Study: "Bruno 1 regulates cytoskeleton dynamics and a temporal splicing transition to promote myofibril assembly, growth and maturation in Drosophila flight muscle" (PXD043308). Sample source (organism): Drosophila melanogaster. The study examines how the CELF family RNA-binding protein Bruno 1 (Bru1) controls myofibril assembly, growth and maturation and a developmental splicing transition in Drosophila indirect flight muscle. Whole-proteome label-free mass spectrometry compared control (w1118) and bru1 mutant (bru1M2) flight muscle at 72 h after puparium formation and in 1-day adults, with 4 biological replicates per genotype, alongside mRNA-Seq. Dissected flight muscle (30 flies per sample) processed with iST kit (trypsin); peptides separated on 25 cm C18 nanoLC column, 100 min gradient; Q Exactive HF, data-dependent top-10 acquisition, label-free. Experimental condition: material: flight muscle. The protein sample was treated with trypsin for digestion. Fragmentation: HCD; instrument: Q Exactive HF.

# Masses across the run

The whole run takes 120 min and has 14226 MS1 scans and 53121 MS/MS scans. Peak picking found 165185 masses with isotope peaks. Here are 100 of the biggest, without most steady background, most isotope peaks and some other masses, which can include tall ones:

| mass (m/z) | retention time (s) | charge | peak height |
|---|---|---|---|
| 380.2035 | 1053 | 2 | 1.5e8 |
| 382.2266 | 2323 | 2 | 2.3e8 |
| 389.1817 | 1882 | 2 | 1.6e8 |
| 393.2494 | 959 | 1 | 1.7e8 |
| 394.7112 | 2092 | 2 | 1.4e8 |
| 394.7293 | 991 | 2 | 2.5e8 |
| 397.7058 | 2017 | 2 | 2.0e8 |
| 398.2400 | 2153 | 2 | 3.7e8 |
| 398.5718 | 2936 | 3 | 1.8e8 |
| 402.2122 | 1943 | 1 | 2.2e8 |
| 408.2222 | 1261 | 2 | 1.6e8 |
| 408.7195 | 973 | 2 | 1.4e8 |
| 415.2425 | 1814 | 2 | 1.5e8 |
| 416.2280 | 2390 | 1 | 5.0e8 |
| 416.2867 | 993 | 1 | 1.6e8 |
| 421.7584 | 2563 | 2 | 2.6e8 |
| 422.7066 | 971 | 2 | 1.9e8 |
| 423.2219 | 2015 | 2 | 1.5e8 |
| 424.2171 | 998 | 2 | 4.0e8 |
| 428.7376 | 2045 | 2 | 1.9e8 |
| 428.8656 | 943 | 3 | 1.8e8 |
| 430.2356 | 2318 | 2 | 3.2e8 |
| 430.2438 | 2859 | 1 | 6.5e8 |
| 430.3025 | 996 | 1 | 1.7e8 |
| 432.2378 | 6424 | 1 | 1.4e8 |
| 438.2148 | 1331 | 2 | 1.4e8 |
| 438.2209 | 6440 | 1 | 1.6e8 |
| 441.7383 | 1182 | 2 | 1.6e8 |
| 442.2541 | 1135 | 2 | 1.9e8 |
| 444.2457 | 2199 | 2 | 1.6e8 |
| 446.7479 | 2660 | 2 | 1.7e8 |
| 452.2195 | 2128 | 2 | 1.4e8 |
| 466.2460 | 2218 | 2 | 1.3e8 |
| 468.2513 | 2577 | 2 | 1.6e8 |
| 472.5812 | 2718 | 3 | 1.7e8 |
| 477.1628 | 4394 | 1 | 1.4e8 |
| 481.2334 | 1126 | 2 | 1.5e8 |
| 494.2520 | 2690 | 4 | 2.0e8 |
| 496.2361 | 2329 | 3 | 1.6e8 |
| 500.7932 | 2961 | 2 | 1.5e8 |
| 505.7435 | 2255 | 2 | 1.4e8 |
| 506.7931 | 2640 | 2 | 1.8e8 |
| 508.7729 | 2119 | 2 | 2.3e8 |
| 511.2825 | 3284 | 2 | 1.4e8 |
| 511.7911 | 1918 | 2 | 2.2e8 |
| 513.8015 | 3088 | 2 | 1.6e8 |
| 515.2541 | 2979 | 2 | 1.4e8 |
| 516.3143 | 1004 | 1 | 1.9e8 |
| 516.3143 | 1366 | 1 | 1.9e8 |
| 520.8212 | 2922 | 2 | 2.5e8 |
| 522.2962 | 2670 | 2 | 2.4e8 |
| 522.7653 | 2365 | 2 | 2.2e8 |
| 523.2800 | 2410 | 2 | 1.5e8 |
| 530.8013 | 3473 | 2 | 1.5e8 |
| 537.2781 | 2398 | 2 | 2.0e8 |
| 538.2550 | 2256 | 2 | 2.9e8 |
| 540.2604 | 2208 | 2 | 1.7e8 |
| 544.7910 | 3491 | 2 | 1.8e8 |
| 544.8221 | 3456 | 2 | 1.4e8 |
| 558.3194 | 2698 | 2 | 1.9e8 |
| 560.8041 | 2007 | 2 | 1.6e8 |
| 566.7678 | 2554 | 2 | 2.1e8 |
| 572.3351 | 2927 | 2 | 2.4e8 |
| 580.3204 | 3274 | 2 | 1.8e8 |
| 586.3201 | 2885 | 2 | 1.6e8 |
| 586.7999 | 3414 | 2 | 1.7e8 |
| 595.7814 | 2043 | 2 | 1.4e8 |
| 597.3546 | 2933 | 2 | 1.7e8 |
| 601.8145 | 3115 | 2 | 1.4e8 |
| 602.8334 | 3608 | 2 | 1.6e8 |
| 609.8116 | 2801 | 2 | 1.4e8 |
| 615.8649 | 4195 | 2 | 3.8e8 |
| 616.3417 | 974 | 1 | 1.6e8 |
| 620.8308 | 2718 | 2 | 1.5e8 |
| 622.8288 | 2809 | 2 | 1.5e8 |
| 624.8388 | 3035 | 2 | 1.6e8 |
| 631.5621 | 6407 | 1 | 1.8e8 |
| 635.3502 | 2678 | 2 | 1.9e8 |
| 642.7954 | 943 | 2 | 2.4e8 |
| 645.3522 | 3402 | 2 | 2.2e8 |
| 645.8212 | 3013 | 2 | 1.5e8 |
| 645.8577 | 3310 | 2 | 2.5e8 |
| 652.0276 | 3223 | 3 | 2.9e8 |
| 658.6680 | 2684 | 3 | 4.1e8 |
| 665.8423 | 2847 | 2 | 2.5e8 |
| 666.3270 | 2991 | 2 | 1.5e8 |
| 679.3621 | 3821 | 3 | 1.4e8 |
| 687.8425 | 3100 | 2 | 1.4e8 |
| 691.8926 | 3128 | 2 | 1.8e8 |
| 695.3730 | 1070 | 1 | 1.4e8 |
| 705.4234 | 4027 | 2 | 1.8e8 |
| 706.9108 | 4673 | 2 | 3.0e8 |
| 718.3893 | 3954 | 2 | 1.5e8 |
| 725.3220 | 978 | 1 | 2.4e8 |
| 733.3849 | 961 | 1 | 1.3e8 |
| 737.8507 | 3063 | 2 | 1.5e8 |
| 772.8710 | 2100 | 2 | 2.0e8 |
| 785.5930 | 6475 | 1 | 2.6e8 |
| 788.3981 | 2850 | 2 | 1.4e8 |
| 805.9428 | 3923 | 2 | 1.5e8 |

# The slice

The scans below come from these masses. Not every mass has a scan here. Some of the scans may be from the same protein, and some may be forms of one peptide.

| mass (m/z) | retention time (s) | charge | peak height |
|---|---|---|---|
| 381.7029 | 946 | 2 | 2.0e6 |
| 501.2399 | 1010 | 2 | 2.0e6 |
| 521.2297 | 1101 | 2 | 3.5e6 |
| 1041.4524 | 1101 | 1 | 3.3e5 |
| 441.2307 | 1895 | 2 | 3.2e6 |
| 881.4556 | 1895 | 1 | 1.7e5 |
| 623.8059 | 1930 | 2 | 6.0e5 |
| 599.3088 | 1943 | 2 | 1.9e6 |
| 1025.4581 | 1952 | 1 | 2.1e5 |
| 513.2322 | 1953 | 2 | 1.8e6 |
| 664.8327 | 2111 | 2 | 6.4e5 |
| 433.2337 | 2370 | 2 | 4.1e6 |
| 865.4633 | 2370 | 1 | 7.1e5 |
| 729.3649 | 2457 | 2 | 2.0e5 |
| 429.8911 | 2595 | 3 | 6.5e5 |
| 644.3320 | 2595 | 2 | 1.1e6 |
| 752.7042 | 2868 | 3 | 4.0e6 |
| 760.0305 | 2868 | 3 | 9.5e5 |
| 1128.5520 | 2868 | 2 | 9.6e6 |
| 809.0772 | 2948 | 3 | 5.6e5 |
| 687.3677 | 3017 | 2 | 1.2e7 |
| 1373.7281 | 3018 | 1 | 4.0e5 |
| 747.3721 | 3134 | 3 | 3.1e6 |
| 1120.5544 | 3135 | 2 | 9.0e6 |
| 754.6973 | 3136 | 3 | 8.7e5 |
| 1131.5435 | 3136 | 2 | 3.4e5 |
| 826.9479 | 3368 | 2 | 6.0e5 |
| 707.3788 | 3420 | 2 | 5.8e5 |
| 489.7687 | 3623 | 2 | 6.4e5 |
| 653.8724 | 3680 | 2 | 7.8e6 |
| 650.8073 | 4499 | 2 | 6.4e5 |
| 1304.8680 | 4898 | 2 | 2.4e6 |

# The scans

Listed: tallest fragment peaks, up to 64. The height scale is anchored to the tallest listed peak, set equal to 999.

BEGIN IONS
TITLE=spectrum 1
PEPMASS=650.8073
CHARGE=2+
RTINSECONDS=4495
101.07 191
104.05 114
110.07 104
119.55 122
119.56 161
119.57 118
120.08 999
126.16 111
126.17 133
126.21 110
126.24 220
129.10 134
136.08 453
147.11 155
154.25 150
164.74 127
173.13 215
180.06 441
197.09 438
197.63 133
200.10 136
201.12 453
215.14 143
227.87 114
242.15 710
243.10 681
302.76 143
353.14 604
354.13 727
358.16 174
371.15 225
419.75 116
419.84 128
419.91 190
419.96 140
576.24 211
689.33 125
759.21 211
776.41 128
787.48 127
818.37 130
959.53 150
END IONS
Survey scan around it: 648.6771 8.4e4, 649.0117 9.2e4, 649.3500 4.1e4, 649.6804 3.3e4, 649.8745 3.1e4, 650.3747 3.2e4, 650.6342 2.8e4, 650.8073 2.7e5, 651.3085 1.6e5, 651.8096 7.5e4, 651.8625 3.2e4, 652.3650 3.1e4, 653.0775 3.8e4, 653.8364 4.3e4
Ranking: none found

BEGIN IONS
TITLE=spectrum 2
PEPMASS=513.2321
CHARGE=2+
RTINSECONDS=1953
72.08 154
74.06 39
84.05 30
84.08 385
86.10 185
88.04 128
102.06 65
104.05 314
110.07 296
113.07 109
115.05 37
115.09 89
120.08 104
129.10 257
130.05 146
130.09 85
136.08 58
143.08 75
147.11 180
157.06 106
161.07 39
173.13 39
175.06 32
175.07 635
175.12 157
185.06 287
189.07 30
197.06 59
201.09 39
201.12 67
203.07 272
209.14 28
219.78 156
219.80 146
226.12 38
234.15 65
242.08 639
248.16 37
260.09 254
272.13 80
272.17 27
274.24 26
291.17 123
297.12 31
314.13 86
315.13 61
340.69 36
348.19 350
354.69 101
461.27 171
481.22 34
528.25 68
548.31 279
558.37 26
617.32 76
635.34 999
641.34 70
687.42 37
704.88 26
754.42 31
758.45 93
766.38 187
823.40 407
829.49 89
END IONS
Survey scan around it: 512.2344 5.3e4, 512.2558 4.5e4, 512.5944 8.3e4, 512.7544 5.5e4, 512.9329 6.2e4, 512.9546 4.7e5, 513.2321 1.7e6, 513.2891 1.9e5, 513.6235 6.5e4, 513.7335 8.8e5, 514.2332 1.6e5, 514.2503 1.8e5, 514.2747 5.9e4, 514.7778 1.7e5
Ranking:
  DSGMSSLGGSK - 99%
From: Mitochondrial import receptor subunit TOM22 homolog (mge, Q9VZL1)
Peak labels: 147.11 = y1, 234.15 = y2, 291.17 = y3, 348.19 = y4, 461.27 = y5, 548.31 = y6, 635.34 = y7, 766.38 = y8, 823.40 = y9, 203.07 = b2, 260.09 = b3, 129.10 = y1-H2O, 130.09 = y1-NH3, 617.32 = y7-H2O, 185.06 = b2-H2O, 242.08 = b3-H2O, 88.04 = a1, 175.07 = a2, 115.05 = int(GG), 161.07 = int(GM-CO), 173.13 = int(SL-CO), 189.07 = int(GM), 201.12 = int(SL), 84.08 = imm K-NH3, 86.10 = imm L/I, 104.05 = imm M

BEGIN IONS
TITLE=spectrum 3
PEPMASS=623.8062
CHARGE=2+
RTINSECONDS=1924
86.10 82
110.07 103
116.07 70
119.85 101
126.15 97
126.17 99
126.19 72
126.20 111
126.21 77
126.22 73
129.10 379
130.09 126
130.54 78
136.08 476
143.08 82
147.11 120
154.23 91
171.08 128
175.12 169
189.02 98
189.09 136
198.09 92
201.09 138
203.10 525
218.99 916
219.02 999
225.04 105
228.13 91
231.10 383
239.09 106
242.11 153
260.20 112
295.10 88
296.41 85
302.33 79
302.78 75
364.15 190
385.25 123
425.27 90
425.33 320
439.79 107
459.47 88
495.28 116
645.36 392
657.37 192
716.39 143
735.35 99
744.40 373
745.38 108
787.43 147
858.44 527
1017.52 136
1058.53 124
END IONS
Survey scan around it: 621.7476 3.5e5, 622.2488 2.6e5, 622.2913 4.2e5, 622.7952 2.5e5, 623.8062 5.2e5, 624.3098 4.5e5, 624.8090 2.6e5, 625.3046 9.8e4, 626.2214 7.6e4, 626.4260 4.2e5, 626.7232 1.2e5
Ranking:
  STAENSGTNPLR - 99%
From: Acyl-coenzyme A diphosphatase FITM2 (Fitm2, Q9VRJ2)
Peak labels: 175.12 = y1, 385.25 = y3, 657.37 = y6, 744.40 = y7, 858.44 = y8, 1058.53 = y10, 189.09 = b2, 171.08 = b2-H2O, 242.11 = b3-H2O, 86.10 = imm L/I
Further peaks fit a co-eluting peptide: TETEAAPNSSLK, charge 2, m/z 624.31; its peaks: 147.11 = y1, 231.10 = b2, 260.20 = y2, 645.36 = y6, 716.39 = y7, 787.43 = y8, 1017.52 = y10

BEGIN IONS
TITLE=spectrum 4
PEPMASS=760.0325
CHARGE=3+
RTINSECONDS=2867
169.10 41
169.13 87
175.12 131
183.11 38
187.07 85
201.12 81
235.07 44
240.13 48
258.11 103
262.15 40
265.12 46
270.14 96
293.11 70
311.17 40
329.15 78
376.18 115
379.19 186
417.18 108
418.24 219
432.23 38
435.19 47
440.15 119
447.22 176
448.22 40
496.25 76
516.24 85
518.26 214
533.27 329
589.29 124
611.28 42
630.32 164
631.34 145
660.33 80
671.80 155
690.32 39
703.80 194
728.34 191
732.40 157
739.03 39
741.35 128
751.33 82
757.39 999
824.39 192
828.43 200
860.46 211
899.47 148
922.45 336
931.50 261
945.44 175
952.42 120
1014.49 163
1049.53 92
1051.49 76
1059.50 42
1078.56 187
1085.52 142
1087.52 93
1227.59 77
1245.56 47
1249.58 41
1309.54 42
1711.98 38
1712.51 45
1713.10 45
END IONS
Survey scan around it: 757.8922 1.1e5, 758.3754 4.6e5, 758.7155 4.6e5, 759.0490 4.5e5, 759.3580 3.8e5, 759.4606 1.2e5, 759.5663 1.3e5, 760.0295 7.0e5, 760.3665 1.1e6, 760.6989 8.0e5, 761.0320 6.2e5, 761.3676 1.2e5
Ranking: no reliable match

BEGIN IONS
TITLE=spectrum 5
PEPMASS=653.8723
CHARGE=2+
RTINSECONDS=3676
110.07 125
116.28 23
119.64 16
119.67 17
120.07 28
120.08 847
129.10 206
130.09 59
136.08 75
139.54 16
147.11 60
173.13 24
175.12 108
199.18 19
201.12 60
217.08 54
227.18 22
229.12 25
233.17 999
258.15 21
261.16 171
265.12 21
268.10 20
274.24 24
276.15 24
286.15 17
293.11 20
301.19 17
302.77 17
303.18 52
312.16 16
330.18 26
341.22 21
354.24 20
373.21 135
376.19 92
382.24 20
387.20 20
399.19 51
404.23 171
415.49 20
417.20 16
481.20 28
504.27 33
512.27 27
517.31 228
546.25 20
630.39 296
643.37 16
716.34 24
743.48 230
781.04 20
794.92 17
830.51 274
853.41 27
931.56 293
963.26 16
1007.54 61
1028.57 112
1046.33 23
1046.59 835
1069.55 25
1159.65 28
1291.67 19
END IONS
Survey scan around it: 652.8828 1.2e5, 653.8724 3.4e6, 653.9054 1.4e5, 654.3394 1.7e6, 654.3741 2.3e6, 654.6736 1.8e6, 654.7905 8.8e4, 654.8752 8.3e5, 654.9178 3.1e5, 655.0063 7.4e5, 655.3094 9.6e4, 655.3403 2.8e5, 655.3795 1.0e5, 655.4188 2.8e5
Ranking:
  FIDTSLLITQR - 99%
From: Mitochondrial import inner membrane translocase subunit Tim8 (Tim8, Q9Y1A3)
Peak labels: 175.12 = y1, 303.18 = y2, 404.23 = y3, 517.31 = y4, 630.39 = y5, 743.48 = y6, 830.51 = y7, 931.56 = y8, 1046.59 = y9, 261.16 = b2, 376.19 = b3, 286.15 = y2-NH3, 387.20 = y3-NH3, 1028.57 = y9-H2O, 546.25 = b5-H2O, 233.17 = a2, 173.13 = int(SL-CO), 199.18 = int(LL-CO), 201.12 = int(SL), 217.08 = int(DT), 227.18 = int(LL), 229.12 = int(ID), 417.20 = int(IDTS), 120.08 = imm F

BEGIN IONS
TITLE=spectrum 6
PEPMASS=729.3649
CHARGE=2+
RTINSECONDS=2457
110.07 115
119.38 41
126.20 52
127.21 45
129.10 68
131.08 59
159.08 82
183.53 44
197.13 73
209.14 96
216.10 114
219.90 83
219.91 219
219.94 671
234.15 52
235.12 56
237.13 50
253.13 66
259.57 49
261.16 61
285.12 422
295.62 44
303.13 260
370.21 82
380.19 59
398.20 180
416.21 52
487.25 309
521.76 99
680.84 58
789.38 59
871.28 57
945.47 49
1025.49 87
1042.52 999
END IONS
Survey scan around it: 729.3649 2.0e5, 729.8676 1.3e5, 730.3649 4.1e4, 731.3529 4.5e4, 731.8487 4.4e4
Ranking:
  SAGSIPGVNSTPENK - 99%
From: Embryonic polarity protein dorsal (dl, P15330)
Peak labels: 261.16 = y2, 487.25 = y4, 789.38 = y7, 945.47 = y9, 1042.52 = y10, 521.76 = y10++, 159.08 = b2, 216.10 = b3, 303.13 = b4, 416.21 = b5, 129.10 = y1-H2O, 1025.49 = y10-NH3, 285.12 = b4-H2O, 398.20 = b5-H2O, 131.08 = a2

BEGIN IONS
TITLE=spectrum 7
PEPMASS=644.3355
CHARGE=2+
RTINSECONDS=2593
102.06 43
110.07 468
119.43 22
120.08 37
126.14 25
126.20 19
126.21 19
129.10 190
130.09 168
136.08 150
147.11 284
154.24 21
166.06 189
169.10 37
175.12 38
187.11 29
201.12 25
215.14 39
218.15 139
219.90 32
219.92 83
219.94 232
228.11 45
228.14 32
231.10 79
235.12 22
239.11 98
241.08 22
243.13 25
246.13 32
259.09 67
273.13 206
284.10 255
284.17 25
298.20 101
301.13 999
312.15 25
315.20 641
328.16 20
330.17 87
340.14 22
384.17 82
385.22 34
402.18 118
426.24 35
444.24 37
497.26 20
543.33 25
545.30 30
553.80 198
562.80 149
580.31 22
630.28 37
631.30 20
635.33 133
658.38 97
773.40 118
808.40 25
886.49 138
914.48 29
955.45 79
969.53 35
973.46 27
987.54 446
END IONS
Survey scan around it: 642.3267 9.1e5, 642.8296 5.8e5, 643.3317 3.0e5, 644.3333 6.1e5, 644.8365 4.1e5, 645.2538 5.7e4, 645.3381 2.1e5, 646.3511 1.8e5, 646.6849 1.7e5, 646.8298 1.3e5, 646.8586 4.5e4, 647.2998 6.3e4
Ranking:
  YHTLDITEPAK - 99%
From: Embryonic polarity protein dorsal (dl, P15330)
Peak labels: 147.11 = y1, 218.15 = y2, 315.20 = y3, 444.24 = y4, 545.30 = y5, 658.38 = y6, 773.40 = y7, 886.49 = y8, 987.54 = y9, 562.80 = y10++, 301.13 = b2, 402.18 = b3, 630.28 = b5, 973.46 = b8, 129.10 = y1-H2O, 130.09 = y1-NH3, 201.12 = y2-NH3, 426.24 = y4-H2O, 969.53 = y9-H2O, 553.80 = y10-H2O++, 384.17 = b3-H2O, 497.26 = b4-H2O, 955.45 = b8-H2O, 273.13 = a2, 635.33 = precursor-H2O++, 169.10 = int(PA), 215.14 = int(TL), 231.10 = int(TE), 239.11 = int(HT), 312.15 = int(TLD-H2O), 330.17 = int(TLD), 102.06 = imm E, 110.07 = imm H, 136.08 = imm Y

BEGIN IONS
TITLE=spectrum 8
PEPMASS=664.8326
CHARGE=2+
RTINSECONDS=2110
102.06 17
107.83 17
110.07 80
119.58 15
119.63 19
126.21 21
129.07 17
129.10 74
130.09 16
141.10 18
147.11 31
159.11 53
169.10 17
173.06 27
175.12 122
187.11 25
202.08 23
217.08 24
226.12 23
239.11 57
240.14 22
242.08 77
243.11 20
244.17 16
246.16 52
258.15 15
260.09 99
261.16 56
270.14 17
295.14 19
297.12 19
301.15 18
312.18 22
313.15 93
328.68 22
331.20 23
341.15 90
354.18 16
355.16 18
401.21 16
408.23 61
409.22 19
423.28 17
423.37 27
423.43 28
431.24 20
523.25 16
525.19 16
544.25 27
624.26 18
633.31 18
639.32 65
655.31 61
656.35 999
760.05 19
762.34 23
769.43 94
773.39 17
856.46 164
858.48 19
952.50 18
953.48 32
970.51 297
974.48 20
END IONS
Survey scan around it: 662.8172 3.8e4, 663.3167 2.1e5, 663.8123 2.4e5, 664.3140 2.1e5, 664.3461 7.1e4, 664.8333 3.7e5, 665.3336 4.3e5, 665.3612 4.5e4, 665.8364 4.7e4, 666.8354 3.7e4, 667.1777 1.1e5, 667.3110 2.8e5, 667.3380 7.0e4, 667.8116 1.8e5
Ranking:
  GDSVNSLPQQQR - 99%
From: Embryonic polarity protein dorsal (dl, P15330)
Peak labels: 175.12 = y1, 431.24 = y3, 656.35 = y5, 769.43 = y6, 856.46 = y7, 970.51 = y8, 173.06 = b2, 260.09 = b3, 639.32 = y5-NH3, 952.50 = y8-H2O, 953.48 = y8-NH3, 242.08 = b3-H2O, 341.15 = b4-H2O, 655.31 = b7-H2O, 159.11 = int(SV-CO), 169.10 = int(SV-H2O), 187.11 = int(SV), 202.08 = int(NS), 226.12 = int(PQ), 354.18 = int(PQQ)

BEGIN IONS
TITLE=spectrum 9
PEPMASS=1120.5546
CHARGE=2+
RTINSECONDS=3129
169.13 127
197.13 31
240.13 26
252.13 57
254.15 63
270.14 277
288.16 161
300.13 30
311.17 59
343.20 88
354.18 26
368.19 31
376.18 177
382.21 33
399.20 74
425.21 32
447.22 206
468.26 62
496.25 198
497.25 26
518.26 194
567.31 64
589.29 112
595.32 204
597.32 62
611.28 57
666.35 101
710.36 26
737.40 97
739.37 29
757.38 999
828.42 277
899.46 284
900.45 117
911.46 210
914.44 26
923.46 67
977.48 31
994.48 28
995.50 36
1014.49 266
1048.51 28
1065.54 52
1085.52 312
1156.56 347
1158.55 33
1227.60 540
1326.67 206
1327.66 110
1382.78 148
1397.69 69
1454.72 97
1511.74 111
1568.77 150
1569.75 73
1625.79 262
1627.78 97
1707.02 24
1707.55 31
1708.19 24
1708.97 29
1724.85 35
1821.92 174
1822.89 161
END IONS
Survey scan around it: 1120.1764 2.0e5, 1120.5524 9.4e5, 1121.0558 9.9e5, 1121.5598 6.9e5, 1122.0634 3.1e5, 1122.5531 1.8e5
Ranking:
  LSSMPVGGGGAVAAADAAPAAAAGGDK - 99%
From: Large ribosomal subunit protein P2 (RpLP2, P05389)
Peak labels: 376.18 = y4, 447.22 = y5, 518.26 = y6, 589.29 = y7, 757.38 = y9, 828.42 = y10, 899.46 = y11, 1014.49 = y12, 1085.52 = y13, 1156.56 = y14, 1227.60 = y15, 1326.67 = y16, 1397.69 = y17, 1454.72 = y18, 1511.74 = y19, 1568.77 = y20, 1625.79 = y21, 1724.85 = y22, 1821.92 = y23, 911.46 = y23++, 288.16 = b3, 914.44 = b11, 739.37 = y9-H2O, 270.14 = b3-H2O, 597.32 = b6-H2O, 995.50 = b12-H2O, 169.13 = int(PV-CO), 197.13 = int(PV), 240.13 = int(AAP), 254.15 = int(PVG), 311.17 = int(PVGG), 368.19 = int(PVGGG), 382.21 = int(PAAAA), 425.21 = int(PVGGGG)

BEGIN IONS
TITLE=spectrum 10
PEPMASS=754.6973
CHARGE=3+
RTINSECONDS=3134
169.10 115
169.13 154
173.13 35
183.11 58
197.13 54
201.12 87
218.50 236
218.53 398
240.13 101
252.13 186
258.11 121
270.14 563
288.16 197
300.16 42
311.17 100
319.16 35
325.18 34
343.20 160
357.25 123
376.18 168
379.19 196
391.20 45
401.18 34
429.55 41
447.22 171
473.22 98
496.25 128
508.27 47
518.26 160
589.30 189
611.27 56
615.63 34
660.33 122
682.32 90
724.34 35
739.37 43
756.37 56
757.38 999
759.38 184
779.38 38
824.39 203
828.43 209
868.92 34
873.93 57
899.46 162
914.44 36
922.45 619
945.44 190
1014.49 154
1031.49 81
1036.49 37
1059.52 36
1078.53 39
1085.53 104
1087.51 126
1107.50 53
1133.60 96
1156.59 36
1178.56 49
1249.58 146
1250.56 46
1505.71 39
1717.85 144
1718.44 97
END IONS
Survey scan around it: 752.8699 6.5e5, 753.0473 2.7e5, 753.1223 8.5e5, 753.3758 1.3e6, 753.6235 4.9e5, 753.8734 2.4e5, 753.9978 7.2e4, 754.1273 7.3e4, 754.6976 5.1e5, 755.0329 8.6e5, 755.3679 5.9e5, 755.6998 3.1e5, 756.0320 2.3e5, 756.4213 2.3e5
Against scan 9, this peptide measures about 21.98 Da heavier. The peaks in common include scan 9's b11, y4, y5, y6, y7, y9, y10 and y11. Shifted by that mass, divided by the ion's charge: scan 9's y13 to 1107.50, y14 to 1178.56, y15 to 1249.58, y23++ to 922.45.
Ranking:
  LSSMPVGGGGAVAAADAAPAAAAGGDK with a sodium ion in place of a proton (+21.982 Da); the site is not settled - 90%
From: Large ribosomal subunit protein P2 (RpLP2, P05389)
Peak labels: 319.16 = y3, 376.18 = y4, 447.22 = y5, 518.26 = y6, 589.30 = y7, 660.33 = y8, 757.38 = y9, 379.19 = y9++, 828.43 = y10, 899.46 = y11, 1107.50 = y13, 1178.56 = y14, 1249.58 = y15, 824.39 = y21++, 873.93 = y22++, 922.45 = y23++, 1031.49 = y25++, 201.12 = b2, 288.16 = b3, 914.44 = b11, 1505.71 = b18, 739.37 = y9-H2O, 183.11 = b2-H2O, 270.14 = b3-H2O, 401.18 = b4-H2O, 173.13 = a2, 169.10 = int(AP), 169.13 = int(PV-CO), 197.13 = int(PV), 240.13 = int(AAP), 311.17 = int(PVGG)

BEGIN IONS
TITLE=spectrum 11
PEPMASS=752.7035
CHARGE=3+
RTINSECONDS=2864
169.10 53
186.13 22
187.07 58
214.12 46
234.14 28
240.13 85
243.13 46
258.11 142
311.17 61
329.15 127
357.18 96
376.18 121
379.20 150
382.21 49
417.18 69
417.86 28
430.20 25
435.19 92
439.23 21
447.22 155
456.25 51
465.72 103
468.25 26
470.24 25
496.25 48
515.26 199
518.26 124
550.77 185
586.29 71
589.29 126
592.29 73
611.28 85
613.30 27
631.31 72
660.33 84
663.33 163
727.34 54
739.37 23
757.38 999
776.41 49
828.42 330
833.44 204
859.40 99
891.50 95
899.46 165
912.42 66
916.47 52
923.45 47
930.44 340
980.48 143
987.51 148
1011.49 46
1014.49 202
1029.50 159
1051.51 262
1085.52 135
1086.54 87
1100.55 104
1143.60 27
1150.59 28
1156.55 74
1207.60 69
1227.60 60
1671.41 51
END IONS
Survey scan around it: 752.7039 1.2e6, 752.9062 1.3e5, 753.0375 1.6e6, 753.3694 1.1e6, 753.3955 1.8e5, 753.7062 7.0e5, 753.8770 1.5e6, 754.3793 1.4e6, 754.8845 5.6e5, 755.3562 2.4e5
Compared with scan 9, this peptide measures about 15.99 Da heavier. Shared peaks include that scan's y7, y9, y10, y11, y12, y13, y14 and y15. Moved by the same mass: scan 9's b11 to 930.44.
Ranking:
  LSSM[+15.9949]PVGGGGAVAAADAAPAAAAGGDK - 99%
From: Large ribosomal subunit protein P2 (RpLP2, P05389)
Peak labels: 376.18 = y4, 447.22 = y5, 518.26 = y6, 589.29 = y7, 660.33 = y8, 757.38 = y9, 379.20 = y9++, 828.42 = y10, 899.46 = y11, 1014.49 = y12, 1085.52 = y13, 1156.55 = y14, 1227.60 = y15, 435.19 = b4, 631.31 = b6, 859.40 = b10, 930.44 = b11, 1029.50 = b12, 1100.55 = b13, 430.20 = y5-NH3, 739.37 = y9-H2O, 417.18 = b4-H2O, 468.25 = b5-CH4SO, 613.30 = b6-H2O, 727.34 = b8-H2O, 912.42 = b11-H2O, 1011.49 = b12-H2O, 169.10 = int(AP), 187.07 = int(AD), 214.12 = int(VGG), 240.13 = int(AAP), 258.11 = int(AAD), 311.17 = int(PVGG), 329.15 = int(AAAD), 382.21 = int(PAAAA)

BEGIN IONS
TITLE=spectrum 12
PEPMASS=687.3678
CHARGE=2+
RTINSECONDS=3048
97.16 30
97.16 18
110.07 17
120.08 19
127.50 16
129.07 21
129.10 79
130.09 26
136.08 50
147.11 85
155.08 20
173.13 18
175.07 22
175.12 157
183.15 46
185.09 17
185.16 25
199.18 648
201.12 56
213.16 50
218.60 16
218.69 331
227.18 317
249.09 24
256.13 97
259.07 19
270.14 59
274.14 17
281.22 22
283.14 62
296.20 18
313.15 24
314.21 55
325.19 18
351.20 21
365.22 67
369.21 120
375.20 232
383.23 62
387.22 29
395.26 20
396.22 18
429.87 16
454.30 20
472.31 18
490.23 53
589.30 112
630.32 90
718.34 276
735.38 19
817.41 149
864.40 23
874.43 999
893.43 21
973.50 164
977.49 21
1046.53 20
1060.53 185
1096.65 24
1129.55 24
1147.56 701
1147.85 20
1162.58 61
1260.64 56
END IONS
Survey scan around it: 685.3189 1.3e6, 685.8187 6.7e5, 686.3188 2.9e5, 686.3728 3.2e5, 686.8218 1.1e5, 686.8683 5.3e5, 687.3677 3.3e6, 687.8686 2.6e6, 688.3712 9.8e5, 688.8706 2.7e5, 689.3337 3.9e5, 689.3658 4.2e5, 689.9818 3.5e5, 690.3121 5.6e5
Ranking:
  ILSSVGVEVDAER - 99%
From: Large ribosomal subunit protein P2 (RpLP2, P05389)
Peak labels: 175.12 = y1, 375.20 = y3, 490.23 = y4, 589.30 = y5, 718.34 = y6, 817.41 = y7, 874.43 = y8, 973.50 = y9, 1060.53 = y10, 1147.56 = y11, 1260.64 = y12, 227.18 = b2, 314.21 = b3, 1129.55 = y11-H2O, 383.23 = b4-H2O, 199.18 = a2, 173.13 = int(LS-CO), 175.07 = int(SS), 201.12 = int(LS), 256.13 = int(SSV-H2O), 274.14 = int(SSV), 387.22 = int(LSSV)

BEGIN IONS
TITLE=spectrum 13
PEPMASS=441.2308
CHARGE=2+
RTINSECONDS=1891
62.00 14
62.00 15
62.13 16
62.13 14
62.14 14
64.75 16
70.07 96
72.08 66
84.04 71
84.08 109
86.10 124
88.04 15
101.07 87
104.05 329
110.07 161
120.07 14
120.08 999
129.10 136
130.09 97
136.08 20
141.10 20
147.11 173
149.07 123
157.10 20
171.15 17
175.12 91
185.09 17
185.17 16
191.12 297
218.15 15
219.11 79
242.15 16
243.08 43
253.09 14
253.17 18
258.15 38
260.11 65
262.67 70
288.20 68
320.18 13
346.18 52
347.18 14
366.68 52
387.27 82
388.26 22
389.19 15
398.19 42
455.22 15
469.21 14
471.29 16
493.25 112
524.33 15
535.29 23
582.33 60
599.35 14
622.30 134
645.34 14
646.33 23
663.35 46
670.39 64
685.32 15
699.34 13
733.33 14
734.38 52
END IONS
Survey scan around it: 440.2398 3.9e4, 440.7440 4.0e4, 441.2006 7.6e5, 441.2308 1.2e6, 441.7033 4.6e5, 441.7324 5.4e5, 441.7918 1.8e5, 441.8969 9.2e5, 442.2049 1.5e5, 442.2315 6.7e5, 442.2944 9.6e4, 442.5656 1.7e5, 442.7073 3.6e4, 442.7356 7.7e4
Ranking:
  FAQM[+15.9949]LQK - 99%
From: Mitochondrial import inner membrane translocase subunit Tim8 (Tim8, Q9Y1A3)
Peak labels: 147.11 = y1, 388.26 = y3, 535.29 = y4, 663.35 = y5, 734.38 = y6, 219.11 = b2, 347.18 = b3, 129.10 = y1-H2O, 130.09 = y1-NH3, 258.15 = y2-NH3, 471.29 = y4-CH4SO, 599.35 = y5-CH4SO, 646.33 = y5-NH3, 670.39 = y6-CH4SO, 191.12 = a2, 242.15 = int(LQ), 84.04 = imm Q-NH3, 84.08 = imm K-NH3, 86.10 = imm L/I, 101.07 = imm Q, 104.05 = imm M, 120.08 = imm F

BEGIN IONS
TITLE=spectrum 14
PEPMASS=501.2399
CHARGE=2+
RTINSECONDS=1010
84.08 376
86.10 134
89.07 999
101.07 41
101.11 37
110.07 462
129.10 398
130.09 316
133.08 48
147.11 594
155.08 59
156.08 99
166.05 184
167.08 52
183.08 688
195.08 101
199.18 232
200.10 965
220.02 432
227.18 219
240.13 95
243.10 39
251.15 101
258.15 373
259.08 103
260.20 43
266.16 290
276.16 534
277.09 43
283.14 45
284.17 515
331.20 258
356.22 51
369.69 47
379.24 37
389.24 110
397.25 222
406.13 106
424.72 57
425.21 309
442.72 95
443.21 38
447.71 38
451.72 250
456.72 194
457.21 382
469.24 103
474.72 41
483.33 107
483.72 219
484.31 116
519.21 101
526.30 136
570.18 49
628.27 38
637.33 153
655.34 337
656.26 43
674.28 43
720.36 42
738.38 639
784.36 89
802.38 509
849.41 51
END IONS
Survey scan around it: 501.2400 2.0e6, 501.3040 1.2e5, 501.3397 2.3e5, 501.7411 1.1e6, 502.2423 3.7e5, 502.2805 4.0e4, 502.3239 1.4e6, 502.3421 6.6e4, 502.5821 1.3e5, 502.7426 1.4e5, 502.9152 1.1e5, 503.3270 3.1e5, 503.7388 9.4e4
Ranking:
  AQM[+15.9949]EELHK - 99%
From: Mitochondrial import receptor subunit TOM22 homolog (mge, Q9VZL1)
Peak labels: 147.11 = y1, 284.17 = y2, 397.25 = y3, 526.30 = y4, 655.34 = y5, 802.38 = y6, 200.10 = b2, 129.10 = y1-H2O, 130.09 = y1-NH3, 266.16 = y2-H2O, 379.24 = y3-H2O, 637.33 = y5-H2O, 738.38 = y6-CH4SO, 456.72 = y7-H2O++, 457.21 = y7-NH3++, 183.08 = b2-NH3, 283.14 = b3-CH4SO, 469.24 = precursor-CH4SO++, 251.15 = int(LH), 259.08 = int(M[+15.9949]E-H2O), 277.09 = int(M[+15.9949]E), 406.13 = int(M[+15.9949]EE), 519.21 = int(M[+15.9949]EEL), 84.08 = imm K-NH3, 86.10 = imm L/I, 101.07 = imm Q, 101.11 = imm K, 110.07 = imm H

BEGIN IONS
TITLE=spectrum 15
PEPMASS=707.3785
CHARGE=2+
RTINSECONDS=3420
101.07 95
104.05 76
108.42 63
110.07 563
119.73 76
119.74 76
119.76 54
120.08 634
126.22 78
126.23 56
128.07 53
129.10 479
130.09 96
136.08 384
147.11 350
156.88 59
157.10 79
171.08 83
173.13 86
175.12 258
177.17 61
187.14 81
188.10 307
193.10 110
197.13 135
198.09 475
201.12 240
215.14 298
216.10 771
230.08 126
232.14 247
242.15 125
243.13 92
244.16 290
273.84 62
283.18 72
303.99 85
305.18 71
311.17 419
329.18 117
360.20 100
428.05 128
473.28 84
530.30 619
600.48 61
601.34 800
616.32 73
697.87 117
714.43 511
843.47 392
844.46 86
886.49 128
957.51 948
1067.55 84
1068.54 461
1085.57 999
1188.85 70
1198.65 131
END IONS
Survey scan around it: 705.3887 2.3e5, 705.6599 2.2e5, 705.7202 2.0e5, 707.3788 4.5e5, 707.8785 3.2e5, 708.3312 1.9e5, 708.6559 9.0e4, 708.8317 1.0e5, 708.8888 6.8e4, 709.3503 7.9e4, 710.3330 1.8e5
Ranking:
  NTIQNELAGLQGR - 99%
From: Embryonic polarity protein dorsal (dl, P15330)
Peak labels: 175.12 = y1, 232.14 = y2, 360.20 = y3, 473.28 = y4, 530.30 = y5, 601.34 = y6, 714.43 = y7, 843.47 = y8, 957.51 = y9, 1085.57 = y10, 1198.65 = y11, 216.10 = b2, 329.18 = b3, 1067.55 = y10-H2O, 1068.54 = y10-NH3, 198.09 = b2-H2O, 311.17 = b3-H2O, 188.10 = a2, 187.14 = int(TI-CO), 197.13 = int(TI-H2O), 215.14 = int(TI), 242.15 = int(IQ), 243.13 = int(EL), 101.07 = imm Q

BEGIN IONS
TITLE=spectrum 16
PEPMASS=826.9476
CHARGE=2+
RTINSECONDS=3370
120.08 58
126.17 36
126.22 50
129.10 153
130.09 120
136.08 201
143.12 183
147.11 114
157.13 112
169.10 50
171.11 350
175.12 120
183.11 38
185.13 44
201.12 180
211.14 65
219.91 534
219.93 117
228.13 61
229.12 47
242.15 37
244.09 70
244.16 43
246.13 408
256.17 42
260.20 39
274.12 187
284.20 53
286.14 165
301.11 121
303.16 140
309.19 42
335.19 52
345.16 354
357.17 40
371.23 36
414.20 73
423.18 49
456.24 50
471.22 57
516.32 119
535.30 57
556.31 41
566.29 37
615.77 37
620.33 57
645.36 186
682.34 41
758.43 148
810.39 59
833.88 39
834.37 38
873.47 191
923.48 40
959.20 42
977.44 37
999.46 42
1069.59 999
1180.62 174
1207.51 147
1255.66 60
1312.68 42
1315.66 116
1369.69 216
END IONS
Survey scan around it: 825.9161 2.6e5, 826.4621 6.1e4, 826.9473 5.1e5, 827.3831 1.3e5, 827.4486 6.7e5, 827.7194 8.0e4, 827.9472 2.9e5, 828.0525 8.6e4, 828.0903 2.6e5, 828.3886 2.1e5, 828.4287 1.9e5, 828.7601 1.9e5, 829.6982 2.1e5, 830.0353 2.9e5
Ranking:
  VAIGDQPVDIEQQIK - 99%
From: Dynamin (shi, P27619)
Peak labels: 147.11 = y1, 260.20 = y2, 516.32 = y4, 645.36 = y5, 758.43 = y6, 873.47 = y7, 1069.59 = y9, 535.30 = y9++, 1312.68 = y11, 1369.69 = y12, 171.11 = b2, 284.20 = b3, 456.24 = b5, 129.10 = y1-H2O, 130.09 = y1-NH3, 371.23 = y3-NH3, 1180.62 = y10-NH3, 143.12 = a2, 157.13 = int(AI-CO), 185.13 = int(AI), 201.12 = int(DI-CO), 229.12 = int(DI), 242.15 = int(QI), 244.09 = int(DQ), 286.14 = int(IGD), 301.11 = int(GDQ), 414.20 = int(IGDQ), 682.34 = int(PVDIEQ)
Further peaks fit a co-eluting peptide: C[+57.0215]LALAVADSPM[+15.9949]KPDEMDLGDSTK, charge 3, m/z 827.38; its peaks: 274.12 = b2, 335.19 = y3, 345.16 = b3, 620.33 = y6, 1207.51 = y11

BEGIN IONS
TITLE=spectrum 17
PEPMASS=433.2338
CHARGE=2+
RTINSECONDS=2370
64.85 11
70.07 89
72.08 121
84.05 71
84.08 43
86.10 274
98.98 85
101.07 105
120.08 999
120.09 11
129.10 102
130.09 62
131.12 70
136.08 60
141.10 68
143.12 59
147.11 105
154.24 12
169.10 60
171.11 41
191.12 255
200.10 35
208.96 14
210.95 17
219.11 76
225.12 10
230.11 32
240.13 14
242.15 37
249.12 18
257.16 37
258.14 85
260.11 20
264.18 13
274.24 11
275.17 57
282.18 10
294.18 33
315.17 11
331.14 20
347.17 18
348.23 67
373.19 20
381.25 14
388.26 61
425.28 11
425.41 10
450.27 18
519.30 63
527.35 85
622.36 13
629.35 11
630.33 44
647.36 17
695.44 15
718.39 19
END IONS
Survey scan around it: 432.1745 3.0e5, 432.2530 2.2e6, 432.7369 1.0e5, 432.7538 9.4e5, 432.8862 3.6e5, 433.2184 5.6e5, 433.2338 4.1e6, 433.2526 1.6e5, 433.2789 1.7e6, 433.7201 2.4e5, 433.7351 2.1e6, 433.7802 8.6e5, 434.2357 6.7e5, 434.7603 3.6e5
Relative to scan 13, the neutral mass is about 15.99 Da lighter. Shared peaks include scan 13's b2, b3, y1 and y3. Moved by the same mass: scan 13's y4 to 519.30, y5 to 647.36, y6 to 718.39.
Ranking:
  FAQMLQK - 99%
From: Mitochondrial import inner membrane translocase subunit Tim8 (Tim8, Q9Y1A3)
Peak labels: 147.11 = y1, 275.17 = y2, 388.26 = y3, 519.30 = y4, 647.36 = y5, 718.39 = y6, 219.11 = b2, 347.17 = b3, 129.10 = y1-H2O, 130.09 = y1-NH3, 257.16 = y2-H2O, 258.14 = y2-NH3, 630.33 = y5-NH3, 191.12 = a2, 200.10 = int(AQ), 242.15 = int(LQ), 260.11 = int(QM), 331.14 = int(AQM), 373.19 = int(QML), 84.05 = imm Q-NH3, 84.08 = imm K-NH3, 86.10 = imm L/I, 101.07 = imm Q, 120.08 = imm F

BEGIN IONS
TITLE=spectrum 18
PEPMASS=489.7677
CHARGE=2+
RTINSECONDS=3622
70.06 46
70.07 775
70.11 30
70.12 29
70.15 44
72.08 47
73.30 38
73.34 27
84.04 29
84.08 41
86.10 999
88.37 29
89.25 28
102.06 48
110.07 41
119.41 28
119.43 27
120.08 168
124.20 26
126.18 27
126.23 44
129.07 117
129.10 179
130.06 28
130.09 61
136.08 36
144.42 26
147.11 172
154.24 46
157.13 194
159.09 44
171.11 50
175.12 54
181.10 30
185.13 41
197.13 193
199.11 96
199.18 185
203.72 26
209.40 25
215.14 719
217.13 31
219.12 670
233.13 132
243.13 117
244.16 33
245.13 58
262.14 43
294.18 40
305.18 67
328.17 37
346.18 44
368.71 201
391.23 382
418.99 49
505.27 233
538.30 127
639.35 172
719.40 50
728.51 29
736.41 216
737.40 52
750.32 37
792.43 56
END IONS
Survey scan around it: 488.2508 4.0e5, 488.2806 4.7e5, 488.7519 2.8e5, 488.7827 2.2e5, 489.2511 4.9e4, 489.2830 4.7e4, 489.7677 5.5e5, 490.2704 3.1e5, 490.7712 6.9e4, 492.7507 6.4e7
Ranking:
  EIPTFPFK - 99%
From: Acyl-coenzyme A diphosphatase FITM2 (Fitm2, Q9VRJ2)
Peak labels: 147.11 = y1, 294.18 = y2, 391.23 = y3, 538.30 = y4, 639.35 = y5, 736.41 = y6, 368.71 = y6++, 243.13 = b2, 129.10 = y1-H2O, 130.09 = y1-NH3, 102.06 = a1, 215.14 = a2, 171.11 = int(PT-CO), 181.10 = int(PT-H2O), 199.11 = int(PT), 217.13 = int(FP-CO), 245.13 = int(FP), 346.18 = int(PTF), 70.07 = imm P, 84.04 = imm E-H2O, 84.08 = imm K-NH3, 86.10 = imm L/I, 120.08 = imm F

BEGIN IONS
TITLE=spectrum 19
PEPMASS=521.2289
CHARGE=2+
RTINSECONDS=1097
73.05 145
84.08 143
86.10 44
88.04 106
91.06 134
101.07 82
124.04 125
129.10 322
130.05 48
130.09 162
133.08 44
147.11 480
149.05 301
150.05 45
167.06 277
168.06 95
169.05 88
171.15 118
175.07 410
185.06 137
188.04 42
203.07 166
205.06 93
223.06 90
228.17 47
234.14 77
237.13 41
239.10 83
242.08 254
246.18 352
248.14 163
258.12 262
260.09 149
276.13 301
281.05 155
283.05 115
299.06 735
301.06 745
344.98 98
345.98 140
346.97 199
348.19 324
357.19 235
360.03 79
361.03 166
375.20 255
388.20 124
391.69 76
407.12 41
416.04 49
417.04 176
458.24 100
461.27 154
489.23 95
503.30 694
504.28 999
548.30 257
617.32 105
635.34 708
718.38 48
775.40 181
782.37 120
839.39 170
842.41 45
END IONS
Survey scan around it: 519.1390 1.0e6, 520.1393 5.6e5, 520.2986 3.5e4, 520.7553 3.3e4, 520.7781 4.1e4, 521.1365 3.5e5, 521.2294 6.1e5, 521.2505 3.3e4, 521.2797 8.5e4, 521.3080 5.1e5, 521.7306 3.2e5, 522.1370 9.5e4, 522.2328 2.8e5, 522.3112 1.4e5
Relative to scan 2, the neutral mass is about 15.99 Da heavier. Shared peaks include that scan's b2, b3, y1, y2, y4, y5, y6 and y7. Shifted by that mass: that scan's y8 to 782.37, y9 to 839.39.
Ranking:
  DSGM[+15.9949]SSLGGSK - 99%
From: Mitochondrial import receptor subunit TOM22 homolog (mge, Q9VZL1)
Peak labels: 147.11 = y1, 234.14 = y2, 348.19 = y4, 461.27 = y5, 548.30 = y6, 635.34 = y7, 782.37 = y8, 391.69 = y8++, 839.39 = y9, 203.07 = b2, 260.09 = b3, 407.12 = b4, 129.10 = y1-H2O, 130.09 = y1-NH3, 617.32 = y7-H2O, 718.38 = y8-CH4SO, 775.40 = y9-CH4SO, 185.06 = b2-H2O, 242.08 = b3-H2O, 88.04 = a1, 175.07 = a2, 489.23 = precursor-CH4SO++, 84.08 = imm K-NH3, 86.10 = imm L/I

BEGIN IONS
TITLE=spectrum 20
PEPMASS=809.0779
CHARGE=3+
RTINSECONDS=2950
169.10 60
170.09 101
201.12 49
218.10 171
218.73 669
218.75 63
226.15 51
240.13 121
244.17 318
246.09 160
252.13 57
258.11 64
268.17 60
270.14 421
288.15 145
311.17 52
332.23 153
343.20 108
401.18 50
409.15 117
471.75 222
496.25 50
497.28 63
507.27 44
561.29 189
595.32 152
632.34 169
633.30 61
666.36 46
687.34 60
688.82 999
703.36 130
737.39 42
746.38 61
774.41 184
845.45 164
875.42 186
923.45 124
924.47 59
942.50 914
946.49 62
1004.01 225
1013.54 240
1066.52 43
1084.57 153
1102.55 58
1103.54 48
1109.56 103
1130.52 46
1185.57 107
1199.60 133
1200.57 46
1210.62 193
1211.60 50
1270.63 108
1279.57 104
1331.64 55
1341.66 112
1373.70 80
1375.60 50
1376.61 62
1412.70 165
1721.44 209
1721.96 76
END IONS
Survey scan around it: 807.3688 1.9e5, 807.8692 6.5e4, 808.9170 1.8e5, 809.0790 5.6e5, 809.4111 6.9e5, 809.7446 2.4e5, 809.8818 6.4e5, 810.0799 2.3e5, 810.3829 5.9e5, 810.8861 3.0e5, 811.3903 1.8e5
Relative to scan 9, the neutral mass is about 185.12 Da heavier. Shared peaks include that scan's b3. Shifted by that mass: that scan's y4 to 561.29 (y5 here), y5 to 632.34 (y6 here), y6 to 703.36 (y7 here), y7 to 774.41 (y8 here), y9 to 942.50 (y10 here).
Ranking:
  LSSMPVGGGGAVAAADAAPAAAAGGDK[+57.0215]K - 70%
From: Large ribosomal subunit protein P2 (RpLP2, P05389), if the peptide is right
Peak labels: 332.23 = y2, 561.29 = y5, 632.34 = y6, 703.36 = y7, 774.41 = y8, 845.45 = y9, 942.50 = y10, 471.75 = y10++, 1013.54 = y11, 507.27 = y11++, 1199.60 = y13, 1270.63 = y14, 1004.01 = y24++, 201.12 = b2, 288.15 = b3, 1341.66 = b16, 1412.70 = b17, 946.49 = y23-H2O++, 270.14 = b3-H2O, 401.18 = b4-H2O, 1066.52 = b13-H2O, 169.10 = int(AP), 240.13 = int(AAP), 258.11 = int(AAD), 311.17 = int(PVGG)

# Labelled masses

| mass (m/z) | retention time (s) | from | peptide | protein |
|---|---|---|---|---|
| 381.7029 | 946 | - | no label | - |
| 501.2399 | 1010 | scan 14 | AQM[+15.9949]EELHK | mge |
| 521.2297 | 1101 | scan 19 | DSGM[+15.9949]SSLGGSK | mge |
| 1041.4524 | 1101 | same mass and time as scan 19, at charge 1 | DSGM[+15.9949]SSLGGSK | mge |
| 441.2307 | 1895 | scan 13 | FAQM[+15.9949]LQK | Tim8 |
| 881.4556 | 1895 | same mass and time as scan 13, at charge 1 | FAQM[+15.9949]LQK | Tim8 |
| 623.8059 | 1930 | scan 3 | STAENSGTNPLR | Fitm2 |
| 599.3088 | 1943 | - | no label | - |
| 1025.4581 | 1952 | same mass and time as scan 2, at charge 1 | DSGMSSLGGSK | mge |
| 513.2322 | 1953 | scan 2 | DSGMSSLGGSK | mge |
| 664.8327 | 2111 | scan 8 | GDSVNSLPQQQR | dl |
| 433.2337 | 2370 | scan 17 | FAQMLQK | Tim8 |
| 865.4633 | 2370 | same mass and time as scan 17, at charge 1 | FAQMLQK | Tim8 |
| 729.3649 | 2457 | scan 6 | SAGSIPGVNSTPENK | dl |
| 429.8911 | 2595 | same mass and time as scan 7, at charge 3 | YHTLDITEPAK | dl |
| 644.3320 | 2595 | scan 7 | YHTLDITEPAK | dl |
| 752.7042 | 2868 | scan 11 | LSSM[+15.9949]PVGGGGAVAAADAAPAAAAGGDK | RpLP2 |
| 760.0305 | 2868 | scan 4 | no label | - |
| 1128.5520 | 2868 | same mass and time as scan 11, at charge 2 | LSSM[+15.9949]PVGGGGAVAAADAAPAAAAGGDK | RpLP2 |
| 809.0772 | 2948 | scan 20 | LSSMPVGGGGAVAAADAAPAAAAGGDK[+57.0215]K (uncertain) | RpLP2, if the peptide is right |
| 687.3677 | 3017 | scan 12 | ILSSVGVEVDAER | RpLP2 |
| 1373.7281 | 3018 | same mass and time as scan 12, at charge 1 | ILSSVGVEVDAER | RpLP2 |
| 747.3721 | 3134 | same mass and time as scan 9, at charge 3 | LSSMPVGGGGAVAAADAAPAAAAGGDK | RpLP2 |
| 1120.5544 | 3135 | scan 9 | LSSMPVGGGGAVAAADAAPAAAAGGDK | RpLP2 |
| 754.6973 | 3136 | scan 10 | LSSMPVGGGGAVAAADAAPAAAAGGDK plus a sodium ion in place of a proton (+21.982 Da), site not determined | RpLP2 |
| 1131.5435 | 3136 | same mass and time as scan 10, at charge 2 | LSSMPVGGGGAVAAADAAPAAAAGGDK with a sodium ion in place of a proton (+21.982 Da) (unlocalised) | RpLP2 |
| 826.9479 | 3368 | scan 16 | VAIGDQPVDIEQQIK | shi |
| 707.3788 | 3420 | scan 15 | NTIQNELAGLQGR | dl |
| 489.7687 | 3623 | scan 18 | EIPTFPFK | Fitm2 |
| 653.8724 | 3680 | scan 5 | FIDTSLLITQR | Tim8 |
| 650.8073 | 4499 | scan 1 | no label | - |
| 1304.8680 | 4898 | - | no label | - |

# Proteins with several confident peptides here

- Scans 2, 14 and 19: 2 peptides of Mitochondrial import receptor subunit TOM22 homolog (mge, Q9VZL1). These scans cover residues 13-23 and 114-121 of its 148 residues.
- Scans 3 and 18: 2 peptides of Acyl-coenzyme A diphosphatase FITM2 (Fitm2, Q9VRJ2). These scans cover residues 236-247 and 338-345 of its 423 residues.
- Scans 5, 13 and 17: 2 peptides of Mitochondrial import inner membrane translocase subunit Tim8 (Tim8, Q9Y1A3). These scans cover residues 65-82 of its 88 residues.
- Scans 6, 7, 8 and 15: 4 peptides of Embryonic polarity protein dorsal (dl, P15330). These scans cover residues 70-84, 293-303, 598-610 and 868-879 of its 999 residues.
- Scans 9, 10, 11 and 12: 2 peptides of Large ribosomal subunit protein P2 (RpLP2, P05389). These scans cover residues 26-38 and 62-88 of its 113 residues. Scan 20 may belong here too.